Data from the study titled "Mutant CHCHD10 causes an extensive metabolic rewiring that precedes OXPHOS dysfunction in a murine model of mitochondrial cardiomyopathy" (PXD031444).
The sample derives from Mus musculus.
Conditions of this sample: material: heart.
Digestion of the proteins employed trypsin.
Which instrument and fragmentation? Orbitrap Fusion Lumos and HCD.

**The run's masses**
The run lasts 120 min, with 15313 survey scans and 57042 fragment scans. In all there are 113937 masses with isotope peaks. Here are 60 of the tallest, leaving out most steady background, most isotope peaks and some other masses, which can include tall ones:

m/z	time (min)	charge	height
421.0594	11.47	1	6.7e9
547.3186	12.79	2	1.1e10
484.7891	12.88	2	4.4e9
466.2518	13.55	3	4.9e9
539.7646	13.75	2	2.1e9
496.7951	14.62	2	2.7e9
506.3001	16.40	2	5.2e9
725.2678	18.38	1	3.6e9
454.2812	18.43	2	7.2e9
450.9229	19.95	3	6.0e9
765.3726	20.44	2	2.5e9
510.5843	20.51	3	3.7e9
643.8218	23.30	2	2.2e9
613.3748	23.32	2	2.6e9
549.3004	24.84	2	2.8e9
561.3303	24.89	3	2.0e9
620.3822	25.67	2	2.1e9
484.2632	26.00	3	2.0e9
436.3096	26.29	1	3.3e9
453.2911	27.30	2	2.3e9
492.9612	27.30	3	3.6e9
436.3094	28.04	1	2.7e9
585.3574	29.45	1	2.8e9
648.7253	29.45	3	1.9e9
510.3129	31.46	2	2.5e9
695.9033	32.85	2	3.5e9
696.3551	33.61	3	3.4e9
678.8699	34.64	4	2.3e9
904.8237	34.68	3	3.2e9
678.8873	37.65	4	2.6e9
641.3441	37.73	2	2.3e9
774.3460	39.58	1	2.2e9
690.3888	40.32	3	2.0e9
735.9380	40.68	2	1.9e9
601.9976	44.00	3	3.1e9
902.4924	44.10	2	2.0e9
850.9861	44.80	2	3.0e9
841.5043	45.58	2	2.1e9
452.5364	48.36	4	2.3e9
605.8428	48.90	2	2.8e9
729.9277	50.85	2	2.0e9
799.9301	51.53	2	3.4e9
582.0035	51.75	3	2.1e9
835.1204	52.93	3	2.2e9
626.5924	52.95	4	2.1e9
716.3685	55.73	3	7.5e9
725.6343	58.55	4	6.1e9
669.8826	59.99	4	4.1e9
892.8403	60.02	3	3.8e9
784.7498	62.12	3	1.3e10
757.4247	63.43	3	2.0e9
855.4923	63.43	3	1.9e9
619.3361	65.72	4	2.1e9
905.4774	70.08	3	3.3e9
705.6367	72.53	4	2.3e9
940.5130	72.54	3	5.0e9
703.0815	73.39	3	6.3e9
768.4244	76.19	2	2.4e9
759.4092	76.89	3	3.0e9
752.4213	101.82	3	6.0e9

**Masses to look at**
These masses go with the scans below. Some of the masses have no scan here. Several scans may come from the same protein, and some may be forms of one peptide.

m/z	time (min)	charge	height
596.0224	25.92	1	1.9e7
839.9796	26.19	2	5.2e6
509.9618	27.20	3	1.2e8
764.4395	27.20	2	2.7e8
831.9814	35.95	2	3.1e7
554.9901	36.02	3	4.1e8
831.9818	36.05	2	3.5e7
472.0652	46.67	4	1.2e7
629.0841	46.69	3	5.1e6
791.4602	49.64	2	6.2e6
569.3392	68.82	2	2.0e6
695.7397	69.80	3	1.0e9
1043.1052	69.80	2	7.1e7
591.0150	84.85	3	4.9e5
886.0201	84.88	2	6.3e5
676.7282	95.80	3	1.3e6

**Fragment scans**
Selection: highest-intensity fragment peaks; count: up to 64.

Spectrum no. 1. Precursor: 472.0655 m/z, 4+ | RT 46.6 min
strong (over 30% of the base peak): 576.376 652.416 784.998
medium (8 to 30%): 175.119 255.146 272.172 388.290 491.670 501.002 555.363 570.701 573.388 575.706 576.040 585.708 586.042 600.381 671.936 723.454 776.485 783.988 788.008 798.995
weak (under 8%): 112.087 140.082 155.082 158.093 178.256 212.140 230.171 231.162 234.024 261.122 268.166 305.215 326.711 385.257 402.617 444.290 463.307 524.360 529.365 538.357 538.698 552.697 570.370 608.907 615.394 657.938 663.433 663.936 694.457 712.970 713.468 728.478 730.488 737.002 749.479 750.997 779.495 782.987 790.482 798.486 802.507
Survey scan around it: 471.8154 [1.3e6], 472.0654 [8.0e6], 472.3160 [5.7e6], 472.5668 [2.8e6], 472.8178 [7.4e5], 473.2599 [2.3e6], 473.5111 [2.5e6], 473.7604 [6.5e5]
Candidate peptides: {"(tmtpro)-RVGLK(tmtpro)APGIIPR": "almost certain"}
Protein: ATP synthase F(1) complex subunit alpha, mitochondrial (Atp5f1a, Q03265)
Ion assignments: 652.42 y6 | 255.15 y2-NH3 | 175.12 y1 | 272.17 y2 | 600.38 b3-NH3 | 723.45 y7 | 555.36 y5 | 501.00 b9^3 | 573.39 b5-NH3^2 | 463.31 b8^3 | 305.22 intact tag | 326.71 y6^2 | 713.47 b4-NH3 | 751.00 b9^2 | 730.49 b4 | 231.16 b1^2 | 538.70 b10^3 | 694.46 b8^2 | 268.17 PGI internal | 158.09 y1-NH3 | 608.91 b6-NH3^2 | 712.97 y11^2 | 385.26 y3 | 663.94 y10^2 iso1 | 112.09 imm R-NH3 | 663.43 y10^2

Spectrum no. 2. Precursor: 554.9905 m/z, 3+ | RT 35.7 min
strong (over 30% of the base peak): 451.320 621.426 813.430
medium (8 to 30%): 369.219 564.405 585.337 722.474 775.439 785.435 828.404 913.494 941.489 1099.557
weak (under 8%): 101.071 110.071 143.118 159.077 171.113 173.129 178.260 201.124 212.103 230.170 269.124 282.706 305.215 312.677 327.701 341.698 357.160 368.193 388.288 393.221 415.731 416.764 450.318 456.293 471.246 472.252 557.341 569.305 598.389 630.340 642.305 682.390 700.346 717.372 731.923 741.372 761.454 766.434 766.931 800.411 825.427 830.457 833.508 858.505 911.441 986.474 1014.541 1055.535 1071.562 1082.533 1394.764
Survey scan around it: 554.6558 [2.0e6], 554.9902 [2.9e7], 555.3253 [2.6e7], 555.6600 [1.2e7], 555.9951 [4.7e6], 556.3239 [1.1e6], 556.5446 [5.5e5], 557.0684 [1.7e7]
Candidate peptides: {"ISVREPMQTGIK(tmtpro)": "almost certain"}
Protein: ATP synthase F(1) complex subunit alpha, mitochondrial (Atp5f1a, Q03265)
Ion assignments: 451.32 y1 | 621.43 y3 | 813.43 b7 | 722.47 y4 | 785.44 a7 | 564.41 y2 | 941.49 b8 | 1099.56 b10 | 585.34 b5 | 775.44 y11^2 | 913.49 a8 | 143.12 GI-CO internal | 101.07 imm Q | 682.39 b6 | 173.13 a2 | 456.29 b4 | 1071.56 a10 | 201.12 b2 | 557.34 a5 | 731.92 y10^2 | 305.22 intact tag | 766.93 y11-NH3^2 | 766.43 y11-H2O^2 | 833.51 y5-NH3 | 1082.53 b10-NH3 | 341.70 b6^2 | 472.25 SVRE internal | 357.16 PMQ internal | 171.11 GI internal | 416.76 y5-H2O^2 | 282.71 y2^2 | 159.08 TG internal | 471.25 b8^2

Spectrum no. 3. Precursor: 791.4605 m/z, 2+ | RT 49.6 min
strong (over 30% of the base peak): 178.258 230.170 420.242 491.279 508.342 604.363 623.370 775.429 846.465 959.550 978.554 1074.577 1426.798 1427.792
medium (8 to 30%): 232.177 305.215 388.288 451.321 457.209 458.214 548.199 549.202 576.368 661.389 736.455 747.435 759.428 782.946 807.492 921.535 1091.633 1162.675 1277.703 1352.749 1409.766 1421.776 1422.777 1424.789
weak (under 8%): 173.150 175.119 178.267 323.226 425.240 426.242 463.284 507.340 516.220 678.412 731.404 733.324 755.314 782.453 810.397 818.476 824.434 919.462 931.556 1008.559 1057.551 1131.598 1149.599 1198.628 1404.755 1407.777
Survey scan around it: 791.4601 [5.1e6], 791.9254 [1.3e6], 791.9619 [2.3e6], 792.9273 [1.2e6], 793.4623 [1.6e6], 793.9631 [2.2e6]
Candidate peptides: {"(tmtpro)-DALGNAIDGK(tmtpro)": "almost certain"}
Protein: ATP synthase F(1) complex subunit alpha, mitochondrial (Atp5f1a, Q03265)
Ion assignments: 508.34 y2 | 420.24 b1 | 1074.58 b8 | 846.47 b6 | 491.28 b2 | 623.37 y3 | 604.36 b3 | 775.43 b5 | 978.55 y7 | 959.55 b7 | 305.22 intact tag | 1162.68 y9 | 736.46 y4 | 807.49 y5 | 451.32 y1 | 576.37 a3 | 661.39 b4 | 1091.63 y8 | 921.54 y6 | 782.95 p-NH3^2 | 747.44 a5 | 463.28 a2 | 782.45 p-H2O^2 | 931.56 a7 | 1131.60 b9 | 818.48 a6 | 1057.55 b8-NH3

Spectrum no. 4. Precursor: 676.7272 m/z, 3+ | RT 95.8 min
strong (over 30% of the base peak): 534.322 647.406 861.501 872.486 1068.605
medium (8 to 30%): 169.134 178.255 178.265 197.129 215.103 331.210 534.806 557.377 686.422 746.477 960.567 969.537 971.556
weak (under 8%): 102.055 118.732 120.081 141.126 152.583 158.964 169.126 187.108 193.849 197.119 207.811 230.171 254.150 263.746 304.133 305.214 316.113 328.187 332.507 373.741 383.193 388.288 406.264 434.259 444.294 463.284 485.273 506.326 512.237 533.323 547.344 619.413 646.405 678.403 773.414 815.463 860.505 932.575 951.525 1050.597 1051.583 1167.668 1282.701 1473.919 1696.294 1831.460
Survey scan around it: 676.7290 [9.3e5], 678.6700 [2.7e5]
Candidate peptides: {"(tmtpro)-TGAIVDVPVGEELLGRV": "almost certain"}
Protein: ATP synthase F(1) complex subunit alpha, mitochondrial (Atp5f1a, Q03265)
Ion assignments: 861.50 b6 | 1068.61 y10 | 647.41 b4 | 534.32 b3 | 872.49 y8 | 960.57 b7 | 169.13 VP-CO internal | 971.56 y9 | 215.10 VD internal | 534.81 y10^2 | 197.13 VP internal | 686.42 y6 | 746.48 b5 | 331.21 y3 | 557.38 y5 | 815.46 y7 | 406.26 b1 | 619.41 a4 | 512.24 PVGEE internal | 1282.70 y12 | 383.19 PVGE internal | 444.29 y4 | 463.28 b2 | 506.33 a3 | 932.58 a7 | 1051.58 y10-NH3 | 254.15 PVG internal | 187.11 VD-CO internal | 328.19 IVD internal | 1167.67 y11 | 1050.60 y10-H2O | 102.06 imm E | 316.11 GEE internal | 305.21 intact tag

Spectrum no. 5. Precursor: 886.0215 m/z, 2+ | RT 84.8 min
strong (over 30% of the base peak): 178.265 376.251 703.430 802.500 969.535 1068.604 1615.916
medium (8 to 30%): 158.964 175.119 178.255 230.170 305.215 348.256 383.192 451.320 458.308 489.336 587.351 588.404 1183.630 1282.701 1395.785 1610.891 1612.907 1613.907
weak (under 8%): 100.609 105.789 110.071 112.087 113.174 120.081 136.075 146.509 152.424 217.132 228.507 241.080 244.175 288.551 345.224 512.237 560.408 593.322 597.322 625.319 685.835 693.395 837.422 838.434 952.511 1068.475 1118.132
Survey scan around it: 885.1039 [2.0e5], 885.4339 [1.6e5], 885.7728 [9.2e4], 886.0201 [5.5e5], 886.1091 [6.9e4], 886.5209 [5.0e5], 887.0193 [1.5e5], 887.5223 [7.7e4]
Candidate peptides: {"(tmtpro)-AIVDVPVGEELLGR": "almost certain"}
Protein: ATP synthase F(1) complex subunit alpha, mitochondrial (Atp5f1a, Q03265)
Ion assignments: 1068.60 y10 | 969.54 y9 | 703.43 b4 | 376.25 b1 | 802.50 b5 | 489.34 b2 | 1183.63 y11 | 1282.70 y12 | 1395.79 y13 | 175.12 y1 | 305.22 intact tag | 588.40 b3 | 587.35 y5 | 383.19 PVGE internal | 458.31 y4 | 348.26 a1 | 345.22 y3 | 560.41 a3 | 952.51 y9-NH3 | 625.32 PVGEEL internal | 512.24 PVGEE internal | 112.09 imm R-NH3

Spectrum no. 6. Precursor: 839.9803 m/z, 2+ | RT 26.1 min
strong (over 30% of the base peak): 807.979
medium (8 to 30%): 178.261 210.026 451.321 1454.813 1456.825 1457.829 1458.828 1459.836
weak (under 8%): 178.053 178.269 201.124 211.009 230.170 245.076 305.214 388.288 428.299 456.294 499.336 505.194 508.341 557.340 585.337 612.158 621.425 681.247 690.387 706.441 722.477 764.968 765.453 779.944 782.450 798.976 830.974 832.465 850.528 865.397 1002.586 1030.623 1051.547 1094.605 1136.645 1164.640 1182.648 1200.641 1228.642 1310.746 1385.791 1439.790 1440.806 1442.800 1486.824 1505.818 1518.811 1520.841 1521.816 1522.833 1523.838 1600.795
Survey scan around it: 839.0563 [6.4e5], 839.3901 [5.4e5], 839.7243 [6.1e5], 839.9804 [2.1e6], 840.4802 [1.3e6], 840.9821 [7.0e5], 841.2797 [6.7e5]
Compared with scan 2, this peptide measures about 16.00 Da heavier. The peaks in common include that scan's b2, b4, b5, y1, y3 and y4.
Candidate peptides: {"ISVREPM(ox)QTGIK(tmtpro)": "more likely than not", "ISVREP(ox)MQTGIK(tmtpro)": "less likely"}
Too few site-determining ions to place the modification firmly.
Protein: ATP synthase F(1) complex subunit alpha, mitochondrial (Atp5f1a, Q03265)
Ion assignments under the best match: 807.98 p-CH4SO^2 | 451.32 y1 | 621.43 y3 | 585.34 b5 | 1030.62 y7-CH4SO | 557.34 a5 | 456.29 b4 | 1164.64 b11-CH4SO | 830.97 p-H2O^2 | 722.48 y4 | 305.21 intact tag | 428.30 a4 | 1228.64 b11 | 850.53 y5 | 690.39 y9^2 | 1200.64 a11 | 201.12 b2

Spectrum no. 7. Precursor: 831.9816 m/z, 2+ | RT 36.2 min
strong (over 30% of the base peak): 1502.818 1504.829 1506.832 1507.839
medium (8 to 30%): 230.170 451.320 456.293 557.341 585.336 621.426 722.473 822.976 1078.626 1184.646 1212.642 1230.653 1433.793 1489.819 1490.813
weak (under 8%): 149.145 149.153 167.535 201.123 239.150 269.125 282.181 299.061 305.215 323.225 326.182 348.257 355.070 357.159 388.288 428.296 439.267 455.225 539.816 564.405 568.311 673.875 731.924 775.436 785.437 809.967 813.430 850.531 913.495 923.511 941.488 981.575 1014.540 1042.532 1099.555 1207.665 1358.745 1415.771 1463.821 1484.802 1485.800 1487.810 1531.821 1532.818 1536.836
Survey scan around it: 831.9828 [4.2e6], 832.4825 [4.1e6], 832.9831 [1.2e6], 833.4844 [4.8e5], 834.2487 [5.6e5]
Same neutral mass as scan 2, at another charge and at about the same time. The peaks in common include scan 2's b8, b10, y1, y2, y3, y4, y10^2 and y11^2.
Candidate peptides: {"ISVREPMQTGIK(tmtpro)": "almost certain"}
Protein: ATP synthase F(1) complex subunit alpha, mitochondrial (Atp5f1a, Q03265)
Ion assignments: 451.32 y1 | 585.34 b5 | 1184.65 a11 | 1078.63 y7 | 456.29 b4 | 557.34 a5 | 722.47 y4 | 621.43 y3 | 1212.64 b11 | 822.98 p-H2O^2 | 305.22 intact tag | 1099.56 b10 | 357.16 PMQ internal | 813.43 b7 | 941.49 b8 | 1014.54 a9 | 439.27 b4-NH3 | 568.31 b5-NH3 | 564.41 y2 | 850.53 y5 | 913.50 a8 | 1207.67 y8 | 539.82 y7^2 | 981.58 y6 | 673.88 y9-NH3^2 | 282.18 b3-H2O | 428.30 a4 | 785.44 a7 | 201.12 b2 | 775.44 y11^2 | 1042.53 b9 | 731.92 y10^2

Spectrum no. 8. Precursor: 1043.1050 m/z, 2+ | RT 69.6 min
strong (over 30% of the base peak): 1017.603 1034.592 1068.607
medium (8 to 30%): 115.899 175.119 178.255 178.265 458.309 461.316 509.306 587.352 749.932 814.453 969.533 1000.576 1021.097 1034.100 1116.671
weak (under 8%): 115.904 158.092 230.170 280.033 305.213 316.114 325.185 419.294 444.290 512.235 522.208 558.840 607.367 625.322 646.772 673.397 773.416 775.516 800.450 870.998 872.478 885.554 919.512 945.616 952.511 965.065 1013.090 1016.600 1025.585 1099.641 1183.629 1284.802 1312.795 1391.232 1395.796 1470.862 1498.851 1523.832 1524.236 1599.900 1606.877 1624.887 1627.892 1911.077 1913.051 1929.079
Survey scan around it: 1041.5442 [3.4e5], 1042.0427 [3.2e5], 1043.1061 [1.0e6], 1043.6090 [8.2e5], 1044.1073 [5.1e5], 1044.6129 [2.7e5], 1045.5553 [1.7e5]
Relative to scan 5, the neutral mass is about 314.17 Da heavier. The peaks in common include that scan's y1, y4, y5, y9, y10, y11 and y13. Shifted by that mass: that scan's b4 to 1017.60 (b7 here), b5 to 1116.67 (b8 here).
Candidate peptides: {"(tmtpro)-RTGAIVDVPVGEELLGR": "almost certain"}
Protein: ATP synthase F(1) complex subunit alpha, mitochondrial (Atp5f1a, Q03265)
Ion assignments: 1017.60 b7 | 1068.61 y10 | 1034.59 p-NH3^2 | 814.45 b13^2 | 1116.67 b8 | 969.53 y9 | 587.35 y5 | 1034.10 p-H2O^2 | 458.31 y4 | 749.93 b12^2 | 175.12 y1 | 1000.58 b7-NH3 | 461.32 b1 | 1624.89 y16 | 871.00 b14^2 | 1498.85 b12 | 1627.89 b13 | 1523.83 y15 | 607.37 b9^2 | 625.32 PVGEEL internal | 1395.80 y13 | 872.48 y8 | 773.42 y7 | 1099.64 b8-NH3 | 1284.80 a10 | 305.21 intact tag | 158.09 y1-NH3 | 1911.08 b16 | 1599.90 a13 | 512.24 PVGEE internal | 316.11 GEE internal | 1183.63 y11 | 1470.86 a12 | 1312.80 b10 | 952.51 y9-NH3 | 558.84 b8^2 | 1606.88 y16-H2O | 885.55 b6-NH3 | 673.40 b4-NH3

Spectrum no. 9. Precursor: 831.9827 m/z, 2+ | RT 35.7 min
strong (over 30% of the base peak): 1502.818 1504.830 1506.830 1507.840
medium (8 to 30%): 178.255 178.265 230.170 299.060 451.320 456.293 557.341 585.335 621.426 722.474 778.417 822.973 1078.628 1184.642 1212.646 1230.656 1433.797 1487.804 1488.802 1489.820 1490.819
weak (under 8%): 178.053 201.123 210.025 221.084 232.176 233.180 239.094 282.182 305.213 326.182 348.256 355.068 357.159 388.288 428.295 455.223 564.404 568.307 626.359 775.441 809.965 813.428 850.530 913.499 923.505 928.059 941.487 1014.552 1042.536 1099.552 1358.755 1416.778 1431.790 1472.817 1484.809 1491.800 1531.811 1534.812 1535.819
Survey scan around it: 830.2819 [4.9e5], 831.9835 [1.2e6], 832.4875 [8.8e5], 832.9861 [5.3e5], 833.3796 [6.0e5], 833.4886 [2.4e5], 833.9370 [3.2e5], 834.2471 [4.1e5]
Same neutral mass as scan 2, in a different charge state and at about the same time. The peaks in common include scan 2's b7, b8, b10, y1, y2, y3, y4 and y11^2.
Candidate peptides: {"ISVREPMQTGIK(tmtpro)": "almost certain"}
Protein: ATP synthase F(1) complex subunit alpha, mitochondrial (Atp5f1a, Q03265)
Ion assignments: 451.32 y1 | 1184.64 a11 | 585.34 b5 | 1078.63 y7 | 456.29 b4 | 557.34 a5 | 722.47 y4 | 621.43 y3 | 822.97 p-H2O^2 | 1212.65 b11 | 941.49 b8 | 305.21 intact tag | 813.43 b7 | 357.16 PMQ internal | 1099.55 b10 | 201.12 b2 | 564.40 y2 | 428.30 a4 | 568.31 b5-NH3 | 850.53 y5 | 282.18 b3-H2O | 775.44 y11^2 | 1042.54 b9

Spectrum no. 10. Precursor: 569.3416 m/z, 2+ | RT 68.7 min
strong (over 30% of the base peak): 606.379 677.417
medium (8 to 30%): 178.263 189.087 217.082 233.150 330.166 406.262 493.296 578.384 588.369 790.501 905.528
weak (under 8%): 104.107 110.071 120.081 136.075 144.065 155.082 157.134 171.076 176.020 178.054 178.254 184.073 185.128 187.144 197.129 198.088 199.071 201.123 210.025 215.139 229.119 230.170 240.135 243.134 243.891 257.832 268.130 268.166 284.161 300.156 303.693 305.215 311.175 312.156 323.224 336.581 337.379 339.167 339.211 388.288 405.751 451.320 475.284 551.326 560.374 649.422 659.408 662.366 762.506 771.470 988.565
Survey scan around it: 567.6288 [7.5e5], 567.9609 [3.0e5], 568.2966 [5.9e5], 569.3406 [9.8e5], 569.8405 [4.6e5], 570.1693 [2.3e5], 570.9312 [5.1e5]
Candidate peptides: {"(tmtpro)-TSIAIDTI": "almost certain"}
Protein: ATP synthase F(1) complex subunit alpha, mitochondrial (Atp5f1a, Q03265)
Ion assignments: 677.42 b4 | 606.38 b3 | 905.53 b6 | 493.30 b2 | 233.15 y2 | 330.17 y3-H2O | 790.50 b5 | 217.08 DT internal | 578.38 a3 | 189.09 DT-CO internal | 406.26 b1 | 588.37 b3-H2O | 229.12 ID internal | 649.42 a4 | 157.13 IA-CO internal | 300.16 AID internal | 475.28 b2-H2O | 305.22 intact tag | 762.51 a5 | 215.14 y2-H2O | 185.13 IA internal | 659.41 b4-H2O | 988.57 b7-H2O | 199.07 DT-H2O internal | 201.12 SI internal

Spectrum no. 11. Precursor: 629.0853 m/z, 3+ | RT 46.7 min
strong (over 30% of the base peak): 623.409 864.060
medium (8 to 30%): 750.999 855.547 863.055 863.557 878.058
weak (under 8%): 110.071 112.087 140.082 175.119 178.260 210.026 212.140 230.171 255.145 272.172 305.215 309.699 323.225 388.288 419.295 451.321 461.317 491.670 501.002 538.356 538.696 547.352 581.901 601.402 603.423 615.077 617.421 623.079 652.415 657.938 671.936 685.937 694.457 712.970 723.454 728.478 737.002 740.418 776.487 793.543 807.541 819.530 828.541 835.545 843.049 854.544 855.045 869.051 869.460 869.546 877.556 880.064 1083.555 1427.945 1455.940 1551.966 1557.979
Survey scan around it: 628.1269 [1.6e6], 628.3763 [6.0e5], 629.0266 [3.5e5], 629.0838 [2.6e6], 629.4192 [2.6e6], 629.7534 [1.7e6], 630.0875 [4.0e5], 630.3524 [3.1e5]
The same neutral mass as scan 1, at another charge and at about the same time. Recurring here: scan 1's b8^2, b9^2, y1, y2, y6, y7 and y11^2.
Candidate peptides: {"(tmtpro)-RVGLK(tmtpro)APGIIPR": "almost certain"}
Protein: ATP synthase F(1) complex subunit alpha, mitochondrial (Atp5f1a, Q03265)
Ion assignments: 623.41 p-NH3^3 | 751.00 b9^2 | 807.54 b10^2 | 272.17 y2 | 175.12 y1 | 255.15 y2-NH3 | 652.42 y6 | 694.46 b8^2 | 617.42 b6^2 | 623.08 p-H2O^3 | 712.97 y11^2 | 461.32 b1 | 601.40 K(tmtpro)AP internal | 305.22 intact tag | 112.09 imm R-NH3 | 723.45 y7 | 685.94 b8-NH3^2 | 581.90 b5^2

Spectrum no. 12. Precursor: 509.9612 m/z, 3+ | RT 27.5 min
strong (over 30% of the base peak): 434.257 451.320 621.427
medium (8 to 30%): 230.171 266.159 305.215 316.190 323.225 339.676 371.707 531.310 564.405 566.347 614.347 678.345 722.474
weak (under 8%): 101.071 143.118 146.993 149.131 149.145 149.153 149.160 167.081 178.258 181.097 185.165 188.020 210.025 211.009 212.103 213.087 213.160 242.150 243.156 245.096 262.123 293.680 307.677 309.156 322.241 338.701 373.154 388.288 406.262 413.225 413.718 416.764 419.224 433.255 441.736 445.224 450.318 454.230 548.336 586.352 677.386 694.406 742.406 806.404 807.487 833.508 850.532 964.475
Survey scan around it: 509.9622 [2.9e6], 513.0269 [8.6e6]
Relative to scan 7, the neutral mass is about 135.09 Da lighter. The peaks in common include scan 7's y1, y2, y3, y4 and y5. Moved by the same mass: scan 7's b7 to 678.35 (b3 here), b8 to 806.40 (b4 here), b10 to 964.48 (b6 here).
Candidate peptides: {"(tmtpro)-EPM(ox)QTGIK(tmtpro)": "highly likely", "(tmtpro)-EPM(ox)QTGLK(tmtpro)": "less likely"}
I/L variants: identical fragment masses.
Protein: ATP synthase F(1) complex subunit alpha, mitochondrial (Atp5f1a, Q03265)
Ion assignments under the best match: 434.26 b1 | 451.32 y1 | 621.43 y3 | 678.35 b3 | 564.41 y2 | 531.31 b2 | 614.35 b3-CH4SO | 722.47 y4 | 305.22 intact tag | 101.07 imm Q | 406.26 a1 | 245.10 PM(ox) internal | 373.15 PM(ox)Q internal | 964.48 b6 | 833.51 y5-NH3 | 806.40 b4 | 742.41 b4-CH4SO | 850.53 y5 | 416.76 y5-H2O^2

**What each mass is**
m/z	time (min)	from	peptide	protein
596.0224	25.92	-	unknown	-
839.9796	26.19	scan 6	ISVREPM(ox)QTGIK(tmtpro) (site uncertain)	Atp5f1a
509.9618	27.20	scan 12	(tmtpro)-EPM(ox)QTGIK(tmtpro)	Atp5f1a
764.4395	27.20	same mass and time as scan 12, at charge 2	(tmtpro)-EPM(ox)QTGIK(tmtpro)	Atp5f1a
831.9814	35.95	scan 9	ISVREPMQTGIK(tmtpro)	Atp5f1a
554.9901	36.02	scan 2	ISVREPMQTGIK(tmtpro)	Atp5f1a
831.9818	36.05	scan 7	ISVREPMQTGIK(tmtpro)	Atp5f1a
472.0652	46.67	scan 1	(tmtpro)-RVGLK(tmtpro)APGIIPR	Atp5f1a
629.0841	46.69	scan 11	(tmtpro)-RVGLK(tmtpro)APGIIPR	Atp5f1a
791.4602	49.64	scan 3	(tmtpro)-DALGNAIDGK(tmtpro)	Atp5f1a
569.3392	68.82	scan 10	(tmtpro)-TSIAIDTI	Atp5f1a
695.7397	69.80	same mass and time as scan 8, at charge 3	(tmtpro)-RTGAIVDVPVGEELLGR	Atp5f1a
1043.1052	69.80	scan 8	(tmtpro)-RTGAIVDVPVGEELLGR	Atp5f1a
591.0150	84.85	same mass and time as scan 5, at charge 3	(tmtpro)-AIVDVPVGEELLGR	Atp5f1a
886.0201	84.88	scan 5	(tmtpro)-AIVDVPVGEELLGR	Atp5f1a
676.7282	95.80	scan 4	(tmtpro)-TGAIVDVPVGEELLGRV	Atp5f1a

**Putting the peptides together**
- Scans 1, 2, 3, 4, 5, 6, 7, 8, 9, 10, 11 and 12: 8 peptides of ATP synthase F(1) complex subunit alpha, mitochondrial (Atp5f1a, Q03265). These scans cover residues 133-150, 152-161, 171-194 and 219-226 of its 553 residues.